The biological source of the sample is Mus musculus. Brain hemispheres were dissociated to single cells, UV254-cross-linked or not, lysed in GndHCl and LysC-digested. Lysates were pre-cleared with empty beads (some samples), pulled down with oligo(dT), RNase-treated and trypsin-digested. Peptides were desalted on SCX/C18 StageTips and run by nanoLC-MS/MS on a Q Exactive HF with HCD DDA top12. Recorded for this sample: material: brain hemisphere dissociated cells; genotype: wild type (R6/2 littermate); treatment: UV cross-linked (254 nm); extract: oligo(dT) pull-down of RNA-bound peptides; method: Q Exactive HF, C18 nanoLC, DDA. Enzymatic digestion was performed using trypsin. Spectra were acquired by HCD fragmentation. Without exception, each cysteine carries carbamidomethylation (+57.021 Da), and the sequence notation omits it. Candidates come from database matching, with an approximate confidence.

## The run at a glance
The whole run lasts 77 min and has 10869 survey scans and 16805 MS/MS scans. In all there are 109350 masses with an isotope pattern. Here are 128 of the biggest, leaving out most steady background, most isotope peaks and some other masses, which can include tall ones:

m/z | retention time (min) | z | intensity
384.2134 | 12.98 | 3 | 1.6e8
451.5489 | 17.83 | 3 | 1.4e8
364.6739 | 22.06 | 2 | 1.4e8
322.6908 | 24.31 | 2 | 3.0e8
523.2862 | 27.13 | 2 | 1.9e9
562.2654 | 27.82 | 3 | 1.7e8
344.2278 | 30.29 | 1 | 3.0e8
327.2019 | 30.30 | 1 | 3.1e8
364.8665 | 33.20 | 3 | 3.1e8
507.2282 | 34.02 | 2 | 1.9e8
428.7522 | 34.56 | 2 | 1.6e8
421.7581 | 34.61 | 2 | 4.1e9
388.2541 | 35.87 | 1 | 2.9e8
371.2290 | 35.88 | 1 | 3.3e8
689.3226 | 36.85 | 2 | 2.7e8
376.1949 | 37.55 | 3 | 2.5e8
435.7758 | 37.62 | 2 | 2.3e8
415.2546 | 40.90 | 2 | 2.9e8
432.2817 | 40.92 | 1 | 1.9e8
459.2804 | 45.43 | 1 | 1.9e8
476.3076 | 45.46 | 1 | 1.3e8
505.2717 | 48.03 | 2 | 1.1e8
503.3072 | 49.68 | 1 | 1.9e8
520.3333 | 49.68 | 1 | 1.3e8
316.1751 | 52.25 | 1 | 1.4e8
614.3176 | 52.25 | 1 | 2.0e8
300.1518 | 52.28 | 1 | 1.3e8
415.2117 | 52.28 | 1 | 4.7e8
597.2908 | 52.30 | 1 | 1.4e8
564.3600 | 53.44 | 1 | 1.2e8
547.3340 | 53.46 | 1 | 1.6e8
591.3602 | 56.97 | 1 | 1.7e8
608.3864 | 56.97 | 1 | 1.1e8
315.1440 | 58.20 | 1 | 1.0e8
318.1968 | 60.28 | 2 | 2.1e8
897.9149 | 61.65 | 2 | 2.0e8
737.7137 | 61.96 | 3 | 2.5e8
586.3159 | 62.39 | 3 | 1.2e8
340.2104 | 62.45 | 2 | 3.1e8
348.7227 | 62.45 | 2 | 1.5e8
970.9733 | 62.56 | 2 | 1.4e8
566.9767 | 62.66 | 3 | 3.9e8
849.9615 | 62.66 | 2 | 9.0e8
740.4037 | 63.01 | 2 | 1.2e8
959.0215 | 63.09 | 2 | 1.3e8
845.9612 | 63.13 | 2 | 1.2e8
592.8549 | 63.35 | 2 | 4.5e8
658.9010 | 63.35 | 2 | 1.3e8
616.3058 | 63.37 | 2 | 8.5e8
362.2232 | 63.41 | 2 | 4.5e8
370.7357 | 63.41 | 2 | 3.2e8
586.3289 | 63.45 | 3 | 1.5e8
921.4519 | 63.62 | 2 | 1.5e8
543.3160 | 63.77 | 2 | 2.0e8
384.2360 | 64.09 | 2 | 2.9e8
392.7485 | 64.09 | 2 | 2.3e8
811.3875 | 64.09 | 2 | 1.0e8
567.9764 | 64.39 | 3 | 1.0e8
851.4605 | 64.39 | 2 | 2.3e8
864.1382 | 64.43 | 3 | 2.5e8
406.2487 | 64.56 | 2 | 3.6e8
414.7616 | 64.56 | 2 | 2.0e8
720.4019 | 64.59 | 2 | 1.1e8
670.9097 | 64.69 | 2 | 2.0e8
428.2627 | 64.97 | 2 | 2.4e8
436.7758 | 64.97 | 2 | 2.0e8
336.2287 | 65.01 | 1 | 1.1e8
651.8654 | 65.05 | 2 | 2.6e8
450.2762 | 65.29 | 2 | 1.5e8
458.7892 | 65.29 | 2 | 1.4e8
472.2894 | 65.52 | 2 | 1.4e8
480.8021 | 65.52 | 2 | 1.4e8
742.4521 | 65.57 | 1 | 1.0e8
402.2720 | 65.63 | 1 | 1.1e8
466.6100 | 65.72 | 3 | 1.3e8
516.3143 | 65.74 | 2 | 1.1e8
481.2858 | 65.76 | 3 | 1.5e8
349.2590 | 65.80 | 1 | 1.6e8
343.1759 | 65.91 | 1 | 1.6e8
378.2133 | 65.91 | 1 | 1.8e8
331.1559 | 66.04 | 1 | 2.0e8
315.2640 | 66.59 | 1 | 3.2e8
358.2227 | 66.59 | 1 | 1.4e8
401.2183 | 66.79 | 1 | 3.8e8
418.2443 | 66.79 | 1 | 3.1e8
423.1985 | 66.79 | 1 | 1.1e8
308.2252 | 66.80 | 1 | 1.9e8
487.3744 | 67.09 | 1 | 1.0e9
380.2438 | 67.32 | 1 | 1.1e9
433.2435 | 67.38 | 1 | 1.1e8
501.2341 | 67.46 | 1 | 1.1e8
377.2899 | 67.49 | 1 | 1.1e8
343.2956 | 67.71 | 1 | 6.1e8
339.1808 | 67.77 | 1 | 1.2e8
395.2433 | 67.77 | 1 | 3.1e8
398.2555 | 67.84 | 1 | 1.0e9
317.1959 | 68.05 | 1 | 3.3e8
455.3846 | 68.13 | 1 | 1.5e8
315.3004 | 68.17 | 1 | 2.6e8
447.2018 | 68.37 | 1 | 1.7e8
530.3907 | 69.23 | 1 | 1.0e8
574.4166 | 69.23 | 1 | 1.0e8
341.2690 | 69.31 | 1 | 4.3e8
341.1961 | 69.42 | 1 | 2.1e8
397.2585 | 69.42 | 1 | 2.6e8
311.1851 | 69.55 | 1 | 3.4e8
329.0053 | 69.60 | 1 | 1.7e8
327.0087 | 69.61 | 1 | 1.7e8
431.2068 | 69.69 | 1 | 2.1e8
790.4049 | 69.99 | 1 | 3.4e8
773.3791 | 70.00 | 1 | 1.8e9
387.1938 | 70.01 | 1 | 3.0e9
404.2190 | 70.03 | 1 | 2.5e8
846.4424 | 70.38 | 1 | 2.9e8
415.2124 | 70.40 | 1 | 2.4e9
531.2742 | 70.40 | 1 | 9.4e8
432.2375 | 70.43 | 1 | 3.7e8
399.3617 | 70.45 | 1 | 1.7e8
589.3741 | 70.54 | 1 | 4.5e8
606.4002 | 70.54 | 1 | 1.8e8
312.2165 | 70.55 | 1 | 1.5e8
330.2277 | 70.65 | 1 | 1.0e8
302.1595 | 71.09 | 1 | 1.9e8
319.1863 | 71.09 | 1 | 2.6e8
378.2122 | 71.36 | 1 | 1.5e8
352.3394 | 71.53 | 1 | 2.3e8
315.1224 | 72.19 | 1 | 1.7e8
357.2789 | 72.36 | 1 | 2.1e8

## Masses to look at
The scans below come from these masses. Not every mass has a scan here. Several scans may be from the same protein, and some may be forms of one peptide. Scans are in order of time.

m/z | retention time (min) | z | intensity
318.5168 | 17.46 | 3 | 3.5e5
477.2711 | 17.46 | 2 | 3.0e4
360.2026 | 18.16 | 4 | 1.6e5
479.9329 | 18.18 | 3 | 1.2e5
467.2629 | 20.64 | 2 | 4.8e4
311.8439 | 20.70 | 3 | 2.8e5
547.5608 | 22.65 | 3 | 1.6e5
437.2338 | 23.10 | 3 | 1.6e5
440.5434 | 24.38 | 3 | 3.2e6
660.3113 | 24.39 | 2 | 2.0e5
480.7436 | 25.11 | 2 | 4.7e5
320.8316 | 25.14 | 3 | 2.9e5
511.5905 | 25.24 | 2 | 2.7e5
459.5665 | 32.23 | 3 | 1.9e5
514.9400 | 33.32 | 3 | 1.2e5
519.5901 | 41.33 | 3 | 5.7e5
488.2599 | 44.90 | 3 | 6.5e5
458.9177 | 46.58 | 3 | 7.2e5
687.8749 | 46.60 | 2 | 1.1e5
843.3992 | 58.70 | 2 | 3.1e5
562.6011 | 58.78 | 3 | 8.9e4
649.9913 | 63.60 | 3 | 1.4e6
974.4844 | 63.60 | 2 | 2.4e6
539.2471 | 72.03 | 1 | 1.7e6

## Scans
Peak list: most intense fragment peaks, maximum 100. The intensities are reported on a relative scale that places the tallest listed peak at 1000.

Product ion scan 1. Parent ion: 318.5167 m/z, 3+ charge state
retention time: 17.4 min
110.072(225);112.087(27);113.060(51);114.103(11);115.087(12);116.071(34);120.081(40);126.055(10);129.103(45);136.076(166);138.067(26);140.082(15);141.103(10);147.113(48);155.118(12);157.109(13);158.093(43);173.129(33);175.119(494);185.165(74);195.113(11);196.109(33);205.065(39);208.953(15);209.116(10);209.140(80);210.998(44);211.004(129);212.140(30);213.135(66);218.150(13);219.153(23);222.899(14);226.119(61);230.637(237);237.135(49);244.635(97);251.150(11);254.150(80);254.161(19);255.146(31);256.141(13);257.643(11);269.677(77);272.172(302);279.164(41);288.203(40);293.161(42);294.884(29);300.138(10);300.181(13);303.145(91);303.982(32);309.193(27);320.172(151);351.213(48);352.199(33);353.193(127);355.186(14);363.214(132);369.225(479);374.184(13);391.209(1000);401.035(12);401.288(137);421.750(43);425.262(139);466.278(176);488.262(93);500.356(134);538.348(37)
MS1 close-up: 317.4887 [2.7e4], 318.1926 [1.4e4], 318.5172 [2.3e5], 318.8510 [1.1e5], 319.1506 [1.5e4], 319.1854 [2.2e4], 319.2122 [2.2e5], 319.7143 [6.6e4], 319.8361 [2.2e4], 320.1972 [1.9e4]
Assignments: y1 +R (175.12), y2 +P (272.17), y3 +P (369.23), y4 +P (466.28), b2 +YR (320.17), b3 +A (391.21), b3²⁺ (196.11), b4 +P (488.26), b4²⁺ (244.64), b5²⁺ +P (293.16), y1-H2O (157.11), y1-NH3 (158.09), y2-H2O (254.16), y2-NH3 (255.15), y3-H2O (351.21), y3-NH3 (352.20), b2-NH3 (303.15), b3-NH3 (374.18), a3 (363.21), int PP (195.11), imm. R-NH3 (112.09), imm. Y (136.08)
Putative peptide: YRAPPPPR
Est. probability: 0.99
Other contenders: nothing close

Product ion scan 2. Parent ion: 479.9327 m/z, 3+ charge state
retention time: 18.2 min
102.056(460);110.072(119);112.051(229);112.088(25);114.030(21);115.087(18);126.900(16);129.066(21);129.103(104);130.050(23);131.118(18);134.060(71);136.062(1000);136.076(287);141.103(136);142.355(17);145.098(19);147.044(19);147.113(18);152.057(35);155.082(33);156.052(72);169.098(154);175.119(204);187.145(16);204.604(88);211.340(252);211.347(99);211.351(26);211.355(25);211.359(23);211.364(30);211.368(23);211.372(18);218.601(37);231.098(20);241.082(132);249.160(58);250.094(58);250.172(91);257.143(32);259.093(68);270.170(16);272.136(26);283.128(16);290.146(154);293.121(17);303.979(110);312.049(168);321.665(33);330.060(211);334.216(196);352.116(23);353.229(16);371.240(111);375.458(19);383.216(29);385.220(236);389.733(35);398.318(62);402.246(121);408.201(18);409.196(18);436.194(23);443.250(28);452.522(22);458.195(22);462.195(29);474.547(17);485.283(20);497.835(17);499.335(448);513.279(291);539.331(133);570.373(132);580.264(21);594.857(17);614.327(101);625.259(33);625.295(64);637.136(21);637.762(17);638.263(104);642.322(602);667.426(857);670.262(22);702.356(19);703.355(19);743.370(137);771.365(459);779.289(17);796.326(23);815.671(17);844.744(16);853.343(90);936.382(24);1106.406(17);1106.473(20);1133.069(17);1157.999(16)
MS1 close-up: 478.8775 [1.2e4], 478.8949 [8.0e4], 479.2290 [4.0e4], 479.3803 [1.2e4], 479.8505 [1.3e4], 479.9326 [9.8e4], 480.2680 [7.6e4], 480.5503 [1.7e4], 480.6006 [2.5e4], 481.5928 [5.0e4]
Assignments: y1 +K (147.11), y4 +PVR (499.34), y4²⁺ (250.17), y5 +A (570.37), y6 +P (667.43), y6²⁺ (334.22), b2 +RD (272.14), b3 +L (385.22), b4 +Q (513.28), b4²⁺ (257.14), b5 +E (642.32), b5²⁺ (321.67), b6 +E (771.37), y1-H2O (129.10), y7-H2O²⁺ (389.73), b5-NH3 (625.30), a4 (485.28), a5 (614.33), a6 (743.37), int PVR (353.23), imm. E (102.06), imm. R-NH3 (112.09)
Putative peptide: RDLQEEPAPVRK
Est. probability: 0.99
Other contenders: nothing close

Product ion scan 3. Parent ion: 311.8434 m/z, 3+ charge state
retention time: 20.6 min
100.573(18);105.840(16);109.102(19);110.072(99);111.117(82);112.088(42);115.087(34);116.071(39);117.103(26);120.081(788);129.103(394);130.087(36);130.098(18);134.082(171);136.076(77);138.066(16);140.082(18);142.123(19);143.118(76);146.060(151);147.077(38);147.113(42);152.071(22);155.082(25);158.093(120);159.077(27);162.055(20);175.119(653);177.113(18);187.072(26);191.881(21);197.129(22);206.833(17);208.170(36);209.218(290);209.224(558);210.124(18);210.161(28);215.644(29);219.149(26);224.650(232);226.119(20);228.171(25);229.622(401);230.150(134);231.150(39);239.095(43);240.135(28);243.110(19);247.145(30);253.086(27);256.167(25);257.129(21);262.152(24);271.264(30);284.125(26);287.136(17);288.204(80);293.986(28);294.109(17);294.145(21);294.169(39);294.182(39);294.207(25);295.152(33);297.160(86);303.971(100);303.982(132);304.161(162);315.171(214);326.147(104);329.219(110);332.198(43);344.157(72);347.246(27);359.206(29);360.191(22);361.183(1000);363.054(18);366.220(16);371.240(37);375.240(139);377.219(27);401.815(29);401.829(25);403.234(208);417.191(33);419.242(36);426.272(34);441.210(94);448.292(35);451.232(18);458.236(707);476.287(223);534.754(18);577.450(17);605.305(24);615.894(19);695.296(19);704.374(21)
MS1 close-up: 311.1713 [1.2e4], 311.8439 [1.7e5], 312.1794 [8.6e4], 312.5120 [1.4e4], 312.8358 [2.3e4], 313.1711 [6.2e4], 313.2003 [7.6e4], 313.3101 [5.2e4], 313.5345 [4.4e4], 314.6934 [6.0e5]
Assignments: y1 +R (175.12), y2 +E (304.16), y3 +G (361.18), y4 +P (458.24), y4²⁺ (229.62), y5 +F (605.31), y6 +V (704.37), b2 +TK (230.15), b3 +V (329.22), b4 +F (476.29), y1-NH3 (158.09), y2-NH3 (287.14), y3-NH3 (344.16), y4-NH3 (441.21), a4 (448.29), int PG (155.08), int GE-CO (159.08), int GE (187.07), int VF-CO (219.15), int KV (228.17), int VF (247.15), int PGE (284.13), int KVF (375.24), imm. R-NH3 (112.09), imm. F (120.08)
Putative peptide: TKVFPGER
Est. probability: 0.99
Other contenders: nothing close

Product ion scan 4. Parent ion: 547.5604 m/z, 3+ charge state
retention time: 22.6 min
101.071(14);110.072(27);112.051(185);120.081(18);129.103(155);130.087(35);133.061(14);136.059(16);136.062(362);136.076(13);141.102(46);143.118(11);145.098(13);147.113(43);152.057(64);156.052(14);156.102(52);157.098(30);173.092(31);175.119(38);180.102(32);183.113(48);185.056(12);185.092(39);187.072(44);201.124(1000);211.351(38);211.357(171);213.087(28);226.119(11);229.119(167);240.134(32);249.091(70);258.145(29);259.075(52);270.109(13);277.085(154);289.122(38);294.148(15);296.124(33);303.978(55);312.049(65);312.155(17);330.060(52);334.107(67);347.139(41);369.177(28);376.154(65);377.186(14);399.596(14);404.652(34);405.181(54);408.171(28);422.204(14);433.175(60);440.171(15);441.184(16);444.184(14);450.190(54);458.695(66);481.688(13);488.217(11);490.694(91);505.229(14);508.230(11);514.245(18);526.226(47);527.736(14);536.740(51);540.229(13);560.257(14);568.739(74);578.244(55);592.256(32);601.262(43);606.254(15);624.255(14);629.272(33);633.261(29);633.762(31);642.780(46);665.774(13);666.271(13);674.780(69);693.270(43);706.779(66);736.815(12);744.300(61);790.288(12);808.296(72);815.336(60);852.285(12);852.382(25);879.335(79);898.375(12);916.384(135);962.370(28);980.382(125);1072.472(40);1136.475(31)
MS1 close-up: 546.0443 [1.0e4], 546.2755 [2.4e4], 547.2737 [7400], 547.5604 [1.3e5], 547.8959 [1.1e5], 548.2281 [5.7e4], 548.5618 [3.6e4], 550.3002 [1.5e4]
Assignments: y1 +K (147.11), y3 +MM[+31.9898] (441.18), y4 +H (578.24), y5 +D (693.27), y5²⁺ (347.14), y6 +D (808.30), y6²⁺ (404.65), y7 +A (879.34), y7²⁺ (440.17), y8 +T (980.38), y8²⁺ (490.69), y9²⁺ +V (540.23), y10 +G (1136.48), y10²⁺ (568.74), y11²⁺ +E (633.26), y12²⁺ +M[+15.9949] (706.78), b2 +DI (229.12), b3 +M[+15.9949] (376.15), b12²⁺ (666.27), y1-H2O (129.10), y1-NH3 (130.09), y6-H2O (790.29), y8-H2O (962.37), y8-H2O²⁺ (481.69), y11-H2O²⁺ (624.26), y12-CH4SO²⁺ (674.78), b3-CH4SO (312.16), a2 (201.12), precursor-CH4SO³⁺ (526.23), int GVT-H2O (240.13), int GVT (258.15), int M[+15.9949]EG (334.11), int M[+15.9949]EGV (433.18), imm. H (110.07), y11²⁺ iso1 (633.76)
Putative peptide: DIM[+15.9949]EGVTADDHMM[+31.9898]K
Est. probability: 0.55
Other contenders: DIM[+15.9949]EGVTADDHM[+31.9898]MK (confidence 0.35)

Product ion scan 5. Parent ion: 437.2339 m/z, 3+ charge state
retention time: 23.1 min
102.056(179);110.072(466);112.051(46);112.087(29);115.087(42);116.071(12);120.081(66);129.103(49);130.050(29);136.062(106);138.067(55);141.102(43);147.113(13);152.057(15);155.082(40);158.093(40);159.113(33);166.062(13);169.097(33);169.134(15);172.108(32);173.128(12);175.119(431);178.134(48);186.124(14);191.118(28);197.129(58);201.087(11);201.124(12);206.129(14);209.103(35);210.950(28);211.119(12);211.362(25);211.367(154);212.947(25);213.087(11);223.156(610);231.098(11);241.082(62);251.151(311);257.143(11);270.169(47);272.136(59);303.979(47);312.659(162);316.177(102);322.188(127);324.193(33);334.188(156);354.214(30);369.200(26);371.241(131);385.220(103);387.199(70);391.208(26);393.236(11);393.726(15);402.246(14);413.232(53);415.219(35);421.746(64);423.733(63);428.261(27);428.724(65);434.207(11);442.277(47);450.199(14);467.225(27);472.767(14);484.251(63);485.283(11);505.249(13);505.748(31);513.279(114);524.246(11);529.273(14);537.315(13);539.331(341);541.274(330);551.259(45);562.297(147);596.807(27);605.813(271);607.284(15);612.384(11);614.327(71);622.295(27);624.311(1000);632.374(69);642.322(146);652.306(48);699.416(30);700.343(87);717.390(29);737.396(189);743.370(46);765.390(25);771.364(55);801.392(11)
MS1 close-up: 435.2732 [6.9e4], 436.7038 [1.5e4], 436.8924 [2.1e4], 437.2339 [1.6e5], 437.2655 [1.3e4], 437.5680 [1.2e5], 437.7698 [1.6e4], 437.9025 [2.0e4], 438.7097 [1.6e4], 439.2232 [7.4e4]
Relative to scan 2, the neutral mass is about 128.10 Da lighter. Recurring here: scan 2's b2, b3, b4, b4²⁺, b5 and b6. Moved by the same mass, divided by the ion's charge: scan 2's y4 to 371.24 (y3 here), y4²⁺ to 186.12 (y3²⁺ here), y5 to 442.28 (y4 here), y6 to 539.33 (y5 here), y6²⁺ to 270.17 (y5²⁺ here).
Assignments: y1 +R (175.12), y3 +PV (371.24), y3²⁺ (186.12), y4 +A (442.28), y5 +P (539.33), y5²⁺ (270.17), b2 +RD (272.14), b3 +L (385.22), b4 +Q (513.28), b4²⁺ (257.14), b5 +E (642.32), b6 +E (771.36), y1-NH3 (158.09), y3-NH3 (354.21), b5-H2O (624.31), b5-H2O²⁺ (312.66), a4 (485.28), a5 (614.33), a6 (743.37), imm. E (102.06), imm. R-NH3 (112.09)
Putative peptide: RDLQEEPAPVR
Est. probability: 0.99
Other contenders: nothing close

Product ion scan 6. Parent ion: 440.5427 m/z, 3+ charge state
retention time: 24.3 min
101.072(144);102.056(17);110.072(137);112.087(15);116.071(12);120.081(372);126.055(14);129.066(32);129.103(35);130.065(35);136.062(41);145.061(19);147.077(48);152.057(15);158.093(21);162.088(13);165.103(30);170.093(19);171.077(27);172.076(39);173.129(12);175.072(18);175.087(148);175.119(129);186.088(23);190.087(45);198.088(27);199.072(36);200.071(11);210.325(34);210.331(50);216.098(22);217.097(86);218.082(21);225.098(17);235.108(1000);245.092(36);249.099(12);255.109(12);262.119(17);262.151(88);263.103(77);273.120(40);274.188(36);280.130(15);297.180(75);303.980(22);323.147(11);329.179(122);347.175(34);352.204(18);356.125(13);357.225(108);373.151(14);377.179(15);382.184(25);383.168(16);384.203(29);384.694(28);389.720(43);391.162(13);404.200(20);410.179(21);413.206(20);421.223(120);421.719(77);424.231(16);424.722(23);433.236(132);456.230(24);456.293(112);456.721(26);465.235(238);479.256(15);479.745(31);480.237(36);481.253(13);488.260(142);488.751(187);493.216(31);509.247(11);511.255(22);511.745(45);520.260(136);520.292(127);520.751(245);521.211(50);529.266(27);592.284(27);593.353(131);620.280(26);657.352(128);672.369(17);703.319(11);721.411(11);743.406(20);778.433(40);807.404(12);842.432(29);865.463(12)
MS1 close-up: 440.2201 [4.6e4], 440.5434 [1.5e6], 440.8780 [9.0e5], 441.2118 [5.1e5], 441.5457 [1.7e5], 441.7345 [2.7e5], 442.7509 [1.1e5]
Assignments: y1 +R (175.12), y2 +V (274.19), y3 +M[+15.9949] (421.22), y4 +V (520.29), y5 +H (657.35), y5²⁺ (329.18), y7 +GQ (842.43), y7²⁺ (421.72), y8²⁺ +S (465.24), y9²⁺ +Q (529.27), b2 +DF (263.10), b3 +Q (391.16), y1-NH3 (158.09), y3-CH4SO (357.23), y3-NH3 (404.20), y4-CH4SO (456.29), y5-CH4SO (593.35), y5-CH4SO²⁺ (297.18), y6-CH4SO (721.41), y6-NH3²⁺ (384.69), y7-CH4SO (778.43), y7-CH4SO²⁺ (389.72), y7-NH3²⁺ (413.21), y8-CH4SO (865.46), y8-CH4SO²⁺ (433.24), y8-H2O²⁺ (456.23), y8-NH3²⁺ (456.72), y9-H2O²⁺ (520.26), y9-NH3²⁺ (520.75), b2-H2O (245.09), b3-H2O (373.15), a2 (235.11), int SG (145.06), int GQ (186.09), int QS-H2O (198.09), int QS (216.10), int QSG-H2O (255.11), int QSG (273.12), int GQH (323.15), int SGQH (410.18), imm. Q (101.07), imm. H (110.07), imm. R-NH3 (112.09), imm. F (120.08)
Putative peptide: DFQSGQHVM[+15.9949]VR
Est. probability: 0.99
Other contenders: nothing close

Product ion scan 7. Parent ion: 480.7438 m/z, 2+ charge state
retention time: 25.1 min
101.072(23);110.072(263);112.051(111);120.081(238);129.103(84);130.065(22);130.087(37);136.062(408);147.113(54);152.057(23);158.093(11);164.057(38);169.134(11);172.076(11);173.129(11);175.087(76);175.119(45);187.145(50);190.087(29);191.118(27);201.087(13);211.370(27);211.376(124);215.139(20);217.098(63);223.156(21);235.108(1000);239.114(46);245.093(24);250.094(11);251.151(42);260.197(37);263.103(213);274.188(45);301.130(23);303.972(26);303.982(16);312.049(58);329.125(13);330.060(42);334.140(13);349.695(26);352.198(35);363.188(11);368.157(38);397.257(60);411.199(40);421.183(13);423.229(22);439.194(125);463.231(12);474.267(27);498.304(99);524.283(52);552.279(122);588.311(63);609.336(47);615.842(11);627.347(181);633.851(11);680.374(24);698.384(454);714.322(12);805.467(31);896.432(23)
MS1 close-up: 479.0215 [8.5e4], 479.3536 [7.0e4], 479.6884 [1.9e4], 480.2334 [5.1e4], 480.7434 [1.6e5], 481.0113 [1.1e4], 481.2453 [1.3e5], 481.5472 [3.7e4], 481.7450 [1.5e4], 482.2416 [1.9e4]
Assignments: y1 +K (147.11), y2 +I (260.20), y3 +H (397.26), y4 +T (498.30), y5 +E (627.35), y6 +A (698.38), y6²⁺ (349.70), y7²⁺ +F (423.23), b2 +DF (263.10), b3 +A (334.14), y1-H2O (129.10), y1-NH3 (130.09), y5-H2O (609.34), y6-H2O (680.37), b2-H2O (245.09), a2 (235.11), int AE (201.09), int HI-CO (223.16), int TH (239.11), int HI (251.15), int THI (352.20), int ETH (368.16), int AETH (439.19), imm. H (110.07), imm. F (120.08)
Putative peptide: DFAETHIK
Est. probability: 0.99
Other contenders: nothing close

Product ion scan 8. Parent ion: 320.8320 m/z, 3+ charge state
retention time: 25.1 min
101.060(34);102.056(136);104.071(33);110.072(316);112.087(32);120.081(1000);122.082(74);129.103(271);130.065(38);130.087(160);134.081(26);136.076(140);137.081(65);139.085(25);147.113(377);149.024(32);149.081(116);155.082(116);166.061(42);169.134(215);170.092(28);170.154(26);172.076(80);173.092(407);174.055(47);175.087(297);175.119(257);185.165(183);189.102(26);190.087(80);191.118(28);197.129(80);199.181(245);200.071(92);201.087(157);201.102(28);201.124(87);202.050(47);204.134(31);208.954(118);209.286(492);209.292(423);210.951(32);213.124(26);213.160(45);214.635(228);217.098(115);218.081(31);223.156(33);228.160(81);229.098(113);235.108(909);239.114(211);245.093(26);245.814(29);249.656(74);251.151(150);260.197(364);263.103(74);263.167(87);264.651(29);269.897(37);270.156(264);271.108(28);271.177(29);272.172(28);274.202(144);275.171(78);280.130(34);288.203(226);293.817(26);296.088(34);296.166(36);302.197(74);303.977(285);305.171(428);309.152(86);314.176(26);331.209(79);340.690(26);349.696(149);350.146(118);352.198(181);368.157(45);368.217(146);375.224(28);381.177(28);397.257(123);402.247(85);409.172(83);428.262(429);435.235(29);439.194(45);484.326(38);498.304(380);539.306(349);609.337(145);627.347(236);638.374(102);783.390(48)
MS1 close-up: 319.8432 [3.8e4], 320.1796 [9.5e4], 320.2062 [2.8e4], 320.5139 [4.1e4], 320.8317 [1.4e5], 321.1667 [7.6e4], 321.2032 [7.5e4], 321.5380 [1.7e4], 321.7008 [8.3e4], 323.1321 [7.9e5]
Same neutral mass as scan 7, in a different charge state and at about the same time. The peaks in common include that scan's b2, y1, y2, y3, y4, y5 and y6²⁺.
Assignments: y1 +K (147.11), y2 +I (260.20), y3 +H (397.26), y4 +T (498.30), y4²⁺ (249.66), y5 +E (627.35), y5²⁺ (314.18), y6²⁺ +A (349.70), b2 +DF (263.10), y1-H2O (129.10), y1-NH3 (130.09), y5-H2O (609.34), y5-H2O²⁺ (305.17), y6-H2O²⁺ (340.69), b2-H2O (245.09), a2 (235.11), int ETH-H2O (350.15), int THI (352.20), int ETH (368.16), int AETH (439.19), imm. E (102.06), imm. H (110.07), imm. F (120.08)
Putative peptide: DFAETHIK
Est. probability: 0.99
Other contenders: nothing close

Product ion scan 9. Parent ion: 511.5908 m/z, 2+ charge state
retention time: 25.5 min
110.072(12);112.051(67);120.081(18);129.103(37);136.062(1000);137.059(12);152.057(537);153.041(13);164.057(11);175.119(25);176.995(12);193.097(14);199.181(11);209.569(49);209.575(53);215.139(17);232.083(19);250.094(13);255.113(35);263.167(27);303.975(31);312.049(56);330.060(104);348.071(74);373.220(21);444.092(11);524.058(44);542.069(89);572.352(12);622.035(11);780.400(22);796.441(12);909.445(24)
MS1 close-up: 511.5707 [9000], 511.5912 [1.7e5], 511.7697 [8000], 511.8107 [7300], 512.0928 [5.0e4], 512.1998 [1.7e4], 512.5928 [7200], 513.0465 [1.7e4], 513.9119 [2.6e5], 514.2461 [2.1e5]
Assignments: no ion series assigned
Putative peptide: no confident match

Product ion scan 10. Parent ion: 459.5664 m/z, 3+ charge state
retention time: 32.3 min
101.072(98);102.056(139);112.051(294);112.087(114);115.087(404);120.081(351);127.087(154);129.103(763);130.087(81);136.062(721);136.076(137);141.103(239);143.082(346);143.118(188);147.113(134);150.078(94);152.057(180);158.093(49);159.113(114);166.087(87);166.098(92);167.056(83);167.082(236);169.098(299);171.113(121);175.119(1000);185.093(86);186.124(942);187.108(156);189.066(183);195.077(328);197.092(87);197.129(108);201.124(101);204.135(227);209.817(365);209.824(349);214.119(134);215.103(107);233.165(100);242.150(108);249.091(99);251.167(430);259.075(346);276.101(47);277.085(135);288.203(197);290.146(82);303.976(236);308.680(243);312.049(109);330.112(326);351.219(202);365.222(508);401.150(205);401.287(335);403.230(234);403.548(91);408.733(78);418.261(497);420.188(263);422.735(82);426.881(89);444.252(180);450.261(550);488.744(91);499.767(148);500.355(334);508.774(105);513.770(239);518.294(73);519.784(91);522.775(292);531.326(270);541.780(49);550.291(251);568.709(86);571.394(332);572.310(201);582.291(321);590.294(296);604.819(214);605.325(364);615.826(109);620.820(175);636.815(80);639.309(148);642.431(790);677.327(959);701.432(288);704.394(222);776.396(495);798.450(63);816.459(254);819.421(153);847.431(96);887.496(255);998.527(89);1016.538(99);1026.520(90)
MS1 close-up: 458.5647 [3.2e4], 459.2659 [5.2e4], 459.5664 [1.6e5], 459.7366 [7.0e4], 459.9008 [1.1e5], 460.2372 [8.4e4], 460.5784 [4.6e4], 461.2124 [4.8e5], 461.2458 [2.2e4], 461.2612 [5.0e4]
Assignments: y1 +R (175.12), y2 +D (290.15), y3 +L (403.23), y4 +K (531.33), y6 +GI (701.43), y6²⁺ (351.22), y7 +D (816.46), y7²⁺ (408.73), y8 +A (887.50), y8²⁺ (444.25), y9 +E (1016.54), y9²⁺ (508.77), y10²⁺ +M[+15.9949] (582.29), b2 +NV (214.12), y1-NH3 (158.09), y7-H2O (798.45), y9-H2O (998.53), y9-H2O²⁺ (499.77), y10-CH4SO²⁺ (550.29), b2-NH3 (197.09), a2 (186.12), imm. E (102.06), imm. R-NH3 (112.09)
Putative peptide: NVM[+15.9949]EADGIKLDR
Est. probability: 0.99
Other contenders: nothing close

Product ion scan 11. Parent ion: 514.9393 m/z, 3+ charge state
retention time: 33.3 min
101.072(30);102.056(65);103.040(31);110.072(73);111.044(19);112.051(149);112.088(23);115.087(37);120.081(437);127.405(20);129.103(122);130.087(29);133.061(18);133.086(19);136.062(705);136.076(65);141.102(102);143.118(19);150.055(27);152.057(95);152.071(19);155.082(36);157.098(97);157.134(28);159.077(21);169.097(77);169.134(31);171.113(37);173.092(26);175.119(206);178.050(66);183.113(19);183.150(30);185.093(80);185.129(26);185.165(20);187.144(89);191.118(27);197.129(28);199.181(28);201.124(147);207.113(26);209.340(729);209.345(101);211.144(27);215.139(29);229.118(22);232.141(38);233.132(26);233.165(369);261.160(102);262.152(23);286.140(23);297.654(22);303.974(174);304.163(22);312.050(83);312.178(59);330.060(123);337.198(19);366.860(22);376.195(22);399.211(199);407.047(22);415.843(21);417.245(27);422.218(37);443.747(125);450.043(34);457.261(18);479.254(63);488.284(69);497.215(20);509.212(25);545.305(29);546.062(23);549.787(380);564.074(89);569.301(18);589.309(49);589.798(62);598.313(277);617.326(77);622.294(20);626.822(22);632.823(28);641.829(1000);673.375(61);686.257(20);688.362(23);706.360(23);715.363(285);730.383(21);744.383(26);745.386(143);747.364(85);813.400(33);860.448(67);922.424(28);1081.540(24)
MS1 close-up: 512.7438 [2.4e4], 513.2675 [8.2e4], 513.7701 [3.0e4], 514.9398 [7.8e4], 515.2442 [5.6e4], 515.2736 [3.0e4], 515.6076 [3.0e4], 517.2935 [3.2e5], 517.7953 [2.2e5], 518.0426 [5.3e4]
Assignments: y1 +R (175.12), y2 +S (262.15), y8 (730.38), y9²⁺ +R (443.75), y11²⁺ +PD (549.79), y12²⁺ +P (598.31), y12³⁺ (399.21), y13²⁺ +S (641.83), y14²⁺ +F (715.36), b2 +IF (261.16), y11-NH3 (1081.54), y12-H2O²⁺ (589.31), y12-NH3²⁺ (589.80), y14-H2O²⁺ (706.36), b13-NH3²⁺ (632.82), a2 (233.17), imm. R-NH3 (112.09), imm. F (120.08)
Putative peptide: IFSPPDRGPAAATSR
Est. probability: 0.99
Other contenders: nothing close

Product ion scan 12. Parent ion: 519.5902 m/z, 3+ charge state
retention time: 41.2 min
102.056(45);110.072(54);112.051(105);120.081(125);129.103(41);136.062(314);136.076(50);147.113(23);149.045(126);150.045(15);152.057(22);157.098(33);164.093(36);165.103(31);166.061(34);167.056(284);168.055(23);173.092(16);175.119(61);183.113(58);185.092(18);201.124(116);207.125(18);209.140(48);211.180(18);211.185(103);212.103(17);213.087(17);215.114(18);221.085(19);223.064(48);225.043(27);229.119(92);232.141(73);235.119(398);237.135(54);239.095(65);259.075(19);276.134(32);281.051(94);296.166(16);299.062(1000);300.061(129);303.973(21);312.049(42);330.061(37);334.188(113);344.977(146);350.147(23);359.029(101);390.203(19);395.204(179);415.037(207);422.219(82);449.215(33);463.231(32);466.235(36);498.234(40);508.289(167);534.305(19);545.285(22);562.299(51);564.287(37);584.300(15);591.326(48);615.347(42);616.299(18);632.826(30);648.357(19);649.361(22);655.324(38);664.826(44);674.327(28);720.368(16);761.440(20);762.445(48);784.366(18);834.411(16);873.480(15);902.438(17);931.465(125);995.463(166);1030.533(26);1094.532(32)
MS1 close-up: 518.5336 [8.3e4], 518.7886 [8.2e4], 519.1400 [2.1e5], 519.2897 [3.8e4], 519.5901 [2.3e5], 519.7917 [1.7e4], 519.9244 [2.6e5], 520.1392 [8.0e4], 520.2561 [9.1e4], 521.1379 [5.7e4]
Assignments: y1 +R (175.12), y2 +G (232.14), y3 +Y (395.20), y4 +L (508.29), y5 +M[+15.9949] (655.32), y6 +E (784.37), y8 +PN (995.46), y8²⁺ (498.23), y9 +V (1094.53), y10²⁺ +H (616.30), y11²⁺ +P (664.83), b2 +ID (229.12), b4 +PH (463.23), b5 +V (562.30), b8 +PNE (902.44), y2-NH3 (215.11), y5-CH4SO (591.33), y6-CH4SO (720.37), y7-CH4SO (834.41), y8-CH4SO (931.47), y8-CH4SO²⁺ (466.24), y9-CH4SO (1030.53), y10-CH4SO²⁺ (584.30), y11-CH4SO²⁺ (632.83), a2 (201.12), a5 (534.31), int PHV (334.19), int DPH (350.15), int DPHV (449.22), int PHVPN (545.29), int PHVPNE (674.33), imm. E (102.06), imm. H (110.07), imm. Y (136.08)
Putative peptide: IDPHVPNEM[+15.9949]LYGR
Est. probability: 0.99
Other contenders: nothing close

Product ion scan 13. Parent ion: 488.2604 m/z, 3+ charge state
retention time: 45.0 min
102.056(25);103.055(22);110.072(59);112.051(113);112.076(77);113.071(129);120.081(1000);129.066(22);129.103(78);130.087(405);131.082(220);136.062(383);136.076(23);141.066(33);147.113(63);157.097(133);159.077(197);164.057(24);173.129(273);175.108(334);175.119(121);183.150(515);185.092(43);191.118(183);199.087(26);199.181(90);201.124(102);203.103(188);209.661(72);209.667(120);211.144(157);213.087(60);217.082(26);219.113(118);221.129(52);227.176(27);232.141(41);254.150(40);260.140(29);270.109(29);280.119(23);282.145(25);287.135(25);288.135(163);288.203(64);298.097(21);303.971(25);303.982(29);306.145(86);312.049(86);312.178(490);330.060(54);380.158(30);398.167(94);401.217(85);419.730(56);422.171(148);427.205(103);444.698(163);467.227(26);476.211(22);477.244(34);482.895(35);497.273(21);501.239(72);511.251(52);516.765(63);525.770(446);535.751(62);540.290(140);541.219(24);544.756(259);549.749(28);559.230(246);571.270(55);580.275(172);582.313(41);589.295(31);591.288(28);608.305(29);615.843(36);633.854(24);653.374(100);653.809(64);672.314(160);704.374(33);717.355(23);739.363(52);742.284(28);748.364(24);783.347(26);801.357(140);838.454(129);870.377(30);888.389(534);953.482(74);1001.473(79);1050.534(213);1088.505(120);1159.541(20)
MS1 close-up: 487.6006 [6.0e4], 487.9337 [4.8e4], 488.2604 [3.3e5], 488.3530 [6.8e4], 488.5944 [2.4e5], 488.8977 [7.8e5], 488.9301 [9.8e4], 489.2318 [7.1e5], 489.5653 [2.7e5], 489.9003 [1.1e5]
Assignments: y1 +R (175.12), y2 +H (312.18), y3 +D (427.21), y4 +L (540.29), y5 +I (653.37), y7 +GQ (838.45), y7²⁺ (419.73), y8 +D (953.48), y8²⁺ (477.24), y9 +P (1050.53), y9²⁺ (525.77), y10²⁺ +L (582.31), b2 +TT (203.10), y9-H2O²⁺ (516.77), b2-H2O (185.09), b3-H2O (282.15), a2 (175.11), int PDG (270.11), int PDGQ (398.17), int PDGQI (511.25), int PLPDGQ (608.31), imm. H (110.07)
Putative peptide: TTPLPDGQILDHR
Est. probability: 0.99
Other contenders: nothing close
Probably co-isolated: GTFASLSELHCDK (3+, m/z 488.90): y1 (147.11), b2 (159.08), b3 (306.15), y3 (422.17), y4 (559.23), y5 (672.31), y6 (801.36), y7 (888.39), y8 (1001.47), y9 (1088.51), y10 (1159.54)

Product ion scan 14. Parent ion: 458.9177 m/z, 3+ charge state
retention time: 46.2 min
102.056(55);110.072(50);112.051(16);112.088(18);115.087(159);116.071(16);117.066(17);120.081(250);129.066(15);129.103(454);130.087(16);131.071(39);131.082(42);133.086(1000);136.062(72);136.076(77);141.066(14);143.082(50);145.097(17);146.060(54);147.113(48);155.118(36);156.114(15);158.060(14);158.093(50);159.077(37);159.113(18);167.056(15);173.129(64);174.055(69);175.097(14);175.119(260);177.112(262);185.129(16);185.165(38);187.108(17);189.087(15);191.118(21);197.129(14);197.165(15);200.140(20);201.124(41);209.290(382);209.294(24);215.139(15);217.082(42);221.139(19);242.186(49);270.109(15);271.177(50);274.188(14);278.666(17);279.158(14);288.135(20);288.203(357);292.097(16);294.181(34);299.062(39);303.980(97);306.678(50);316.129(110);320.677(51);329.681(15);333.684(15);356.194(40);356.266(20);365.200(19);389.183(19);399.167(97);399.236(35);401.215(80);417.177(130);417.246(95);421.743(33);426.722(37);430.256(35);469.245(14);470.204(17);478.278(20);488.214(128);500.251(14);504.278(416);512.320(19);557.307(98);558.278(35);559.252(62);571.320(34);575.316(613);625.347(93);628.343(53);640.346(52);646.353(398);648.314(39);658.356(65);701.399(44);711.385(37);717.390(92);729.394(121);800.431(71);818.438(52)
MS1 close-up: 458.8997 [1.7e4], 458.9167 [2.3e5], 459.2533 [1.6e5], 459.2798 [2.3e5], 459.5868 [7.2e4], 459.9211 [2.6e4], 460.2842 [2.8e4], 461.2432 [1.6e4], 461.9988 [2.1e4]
Assignments: y1 +R (175.12), y2 +L (288.20), y3 +E (417.25), y4 +S (504.28), y5 +A (575.32), y6 +A (646.35), y7 +A (717.39), y8 +T (818.44), b2 +KI (242.19), b4 +PW[+31.9898] (557.31), b4²⁺ (279.16), b5 +T (658.36), b5²⁺ (329.68), b6 +A (729.39), b6²⁺ (365.20), b7 +A (800.43), y1-NH3 (158.09), y2-NH3 (271.18), y3-H2O (399.24), y6-H2O (628.34), b5-H2O (640.35), b5-H2O²⁺ (320.68), b6-H2O (711.39), b6-H2O²⁺ (356.19), a6 (701.40), int PW[+31.9898]T-H2O (399.17), int PW[+31.9898]T (417.18), int PW[+31.9898]TA (488.21), int PW[+31.9898]TAA (559.25), imm. E (102.06), imm. R-NH3 (112.09)
Putative peptide: KIPW[+31.9898]TAAASELR
Est. probability: 0.90
Other contenders: nothing close

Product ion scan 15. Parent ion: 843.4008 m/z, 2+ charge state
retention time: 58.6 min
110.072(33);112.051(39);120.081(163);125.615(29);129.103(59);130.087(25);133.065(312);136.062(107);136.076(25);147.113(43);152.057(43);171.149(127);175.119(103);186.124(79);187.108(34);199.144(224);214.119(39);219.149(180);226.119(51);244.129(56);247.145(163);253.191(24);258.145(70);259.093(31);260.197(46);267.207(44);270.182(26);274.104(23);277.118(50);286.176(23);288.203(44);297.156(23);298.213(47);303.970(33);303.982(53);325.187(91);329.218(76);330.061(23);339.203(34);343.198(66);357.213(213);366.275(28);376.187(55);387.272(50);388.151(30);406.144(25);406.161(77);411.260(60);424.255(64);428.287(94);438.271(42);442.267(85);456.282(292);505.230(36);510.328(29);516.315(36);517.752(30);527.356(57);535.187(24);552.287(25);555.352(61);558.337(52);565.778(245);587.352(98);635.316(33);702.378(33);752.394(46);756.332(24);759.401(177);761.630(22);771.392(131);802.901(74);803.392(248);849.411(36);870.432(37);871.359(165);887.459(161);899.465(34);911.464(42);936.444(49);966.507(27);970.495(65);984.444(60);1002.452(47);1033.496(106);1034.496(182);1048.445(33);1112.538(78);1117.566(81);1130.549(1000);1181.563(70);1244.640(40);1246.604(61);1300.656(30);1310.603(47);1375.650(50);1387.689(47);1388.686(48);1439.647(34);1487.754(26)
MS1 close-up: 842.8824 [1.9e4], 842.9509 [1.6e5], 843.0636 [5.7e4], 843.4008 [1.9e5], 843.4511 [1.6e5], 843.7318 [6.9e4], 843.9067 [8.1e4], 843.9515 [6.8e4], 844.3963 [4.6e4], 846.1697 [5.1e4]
Assignments: y1 +R (175.12), y2 +L (288.20), y3 +V (387.27), y4 +E (516.32), y5 +A (587.35), y6 +D (702.38), y7 +G (759.40), y8 +Q (887.46), y9 +M[+15.9949] (1034.50), y9²⁺ (517.75), y10 +F (1181.56), y11 +E (1310.60), y12 +E (1439.65), b2 +VF (247.15), b3 +E (376.19), b4 +E (505.23), y8-NH3 (870.43), y9-CH4SO (970.50), y10-CH4SO (1117.57), y11-CH4SO (1246.60), y12-CH4SO (1375.65), a2 (219.15), int FEE-H2O (388.15), int FEE (406.16), imm. F (120.08)
Putative peptide: VFEEFM[+15.9949]QGDAEVLR
Est. probability: 0.99
Other contenders: nothing close

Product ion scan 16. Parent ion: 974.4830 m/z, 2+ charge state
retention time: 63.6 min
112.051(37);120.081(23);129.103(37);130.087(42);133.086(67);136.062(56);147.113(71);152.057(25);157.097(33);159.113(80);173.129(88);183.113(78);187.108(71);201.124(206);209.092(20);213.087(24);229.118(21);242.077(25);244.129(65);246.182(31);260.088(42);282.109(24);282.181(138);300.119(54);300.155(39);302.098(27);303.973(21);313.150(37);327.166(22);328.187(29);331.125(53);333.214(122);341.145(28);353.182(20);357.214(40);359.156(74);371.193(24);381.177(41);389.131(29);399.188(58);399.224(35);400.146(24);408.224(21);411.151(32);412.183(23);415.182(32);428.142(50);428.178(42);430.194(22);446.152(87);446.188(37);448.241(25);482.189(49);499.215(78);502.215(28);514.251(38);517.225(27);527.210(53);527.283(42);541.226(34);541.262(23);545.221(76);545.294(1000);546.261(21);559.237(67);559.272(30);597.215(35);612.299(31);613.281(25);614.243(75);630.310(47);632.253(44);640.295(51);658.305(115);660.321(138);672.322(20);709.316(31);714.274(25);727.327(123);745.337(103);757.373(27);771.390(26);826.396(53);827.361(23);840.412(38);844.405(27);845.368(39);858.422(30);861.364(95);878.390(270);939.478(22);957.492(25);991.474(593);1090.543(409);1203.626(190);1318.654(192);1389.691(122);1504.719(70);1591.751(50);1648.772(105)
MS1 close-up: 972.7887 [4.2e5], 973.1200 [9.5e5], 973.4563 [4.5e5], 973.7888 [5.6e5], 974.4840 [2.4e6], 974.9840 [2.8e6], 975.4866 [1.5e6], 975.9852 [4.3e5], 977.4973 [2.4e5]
Assignments: y1 +K (147.11), y2 +V (246.18), y3 +S (333.21), y4 +D (448.24), y5 +P (545.29), y6 +D (660.32), y7 +W[+31.9898] (878.39), y8 +I (991.47), y9 +V (1090.54), y10 +L (1203.63), y11 +D (1318.65), y12 +A (1389.69), y13 +D (1504.72), y14 +S (1591.75), y15 +G (1648.77), b2 +IS (201.12), b4 +VG (357.21), b6 +SD (559.27), b7 +A (630.31), b8 +D (745.34), b9 +L (858.42), b10 +V (957.49), y1-H2O (129.10), y1-NH3 (130.09), y5-H2O (527.28), y7-NH3 (861.36), b2-H2O (183.11), b3-H2O (282.18), b6-H2O (541.26), b7-H2O (612.30), b8-H2O (727.33), b9-H2O (840.41), b10-H2O (939.48), a2 (173.13), int VG (157.10), int SV-CO (159.11), int SV (187.11), int DP (213.09), int DL (229.12), int GSD-H2O (242.08), int SVG (244.13), int GSD (260.09), int PDS-H2O (282.11), int PDS (300.12), int ADL (300.16), int DAD (302.10), int DLV (328.19), int GSDA (331.13), int VGSD (359.16), int SDAD (389.13), int PDSV (399.19), int ADLV (399.22), int DADL (415.18)
Putative peptide: ISVGSDADLVIW[+31.9898]DPDSVK
Est. probability: 0.90
Other contenders: nothing close

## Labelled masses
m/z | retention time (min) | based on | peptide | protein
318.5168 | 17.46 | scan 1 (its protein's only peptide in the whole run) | YRAPPPPR | Gadd45gip1 (rests on one peptide)
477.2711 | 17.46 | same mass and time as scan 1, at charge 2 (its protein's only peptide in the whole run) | YRAPPPPR | Gadd45gip1 (rests on one peptide)
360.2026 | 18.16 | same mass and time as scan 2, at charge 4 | RDLQEEPAPVRK | Lrpprc
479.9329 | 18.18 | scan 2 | RDLQEEPAPVRK | Lrpprc
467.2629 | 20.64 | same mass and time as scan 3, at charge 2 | TKVFPGER | Sv2a
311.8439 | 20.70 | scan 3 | TKVFPGER | Sv2a
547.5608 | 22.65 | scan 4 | DIM[+15.9949]EGVTADDHMM[+31.9898]K (site uncertain) | Znf326
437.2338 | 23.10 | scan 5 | RDLQEEPAPVR | Lrpprc
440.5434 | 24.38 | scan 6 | DFQSGQHVM[+15.9949]VR | Nsf
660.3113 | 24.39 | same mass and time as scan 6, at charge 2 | DFQSGQHVM[+15.9949]VR | Nsf
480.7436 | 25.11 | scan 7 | DFAETHIK | Lrpprc
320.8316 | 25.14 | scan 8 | DFAETHIK | Lrpprc
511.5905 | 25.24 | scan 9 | no label | -
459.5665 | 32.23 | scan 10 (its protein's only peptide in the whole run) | NVM[+15.9949]EADGIKLDR | Dgke (rests on one peptide)
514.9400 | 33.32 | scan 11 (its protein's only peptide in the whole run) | IFSPPDRGPAAATSR | Rnf123 (rests on one peptide)
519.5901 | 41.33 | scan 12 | IDPHVPNEM[+15.9949]LYGR | Lancl1
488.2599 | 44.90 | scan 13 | TTPLPDGQILDHR | Itpka
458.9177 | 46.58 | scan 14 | KIPW[+31.9898]TAAASELR | Slirp
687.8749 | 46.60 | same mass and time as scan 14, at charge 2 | KIPW[+31.9898]TAAASELR | Slirp
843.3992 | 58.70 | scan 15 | VFEEFM[+15.9949]QGDAEVLR | Itpka
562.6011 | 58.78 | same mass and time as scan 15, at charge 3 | VFEEFM[+15.9949]QGDAEVLR | Itpka
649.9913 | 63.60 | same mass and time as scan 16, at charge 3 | ISVGSDADLVIW[+31.9898]DPDSVK | Dpysl2
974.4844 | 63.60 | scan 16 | ISVGSDADLVIW[+31.9898]DPDSVK | Dpysl2
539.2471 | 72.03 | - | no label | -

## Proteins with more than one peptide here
- Scans 2, 5, 7 and 8: 3 peptides of Leucine-rich PPR motif-containing protein, mitochondrial (Lrpprc, Q6PB66). These scans cover residues 66-77 and 1090-1097 of its 1392 residues.
- Scans 13 and 15: 2 peptides of Inositol-trisphosphate 3-kinase A (Itpka, Q8R071). These scans cover residues 356-369 and 418-430 of its 459 residues.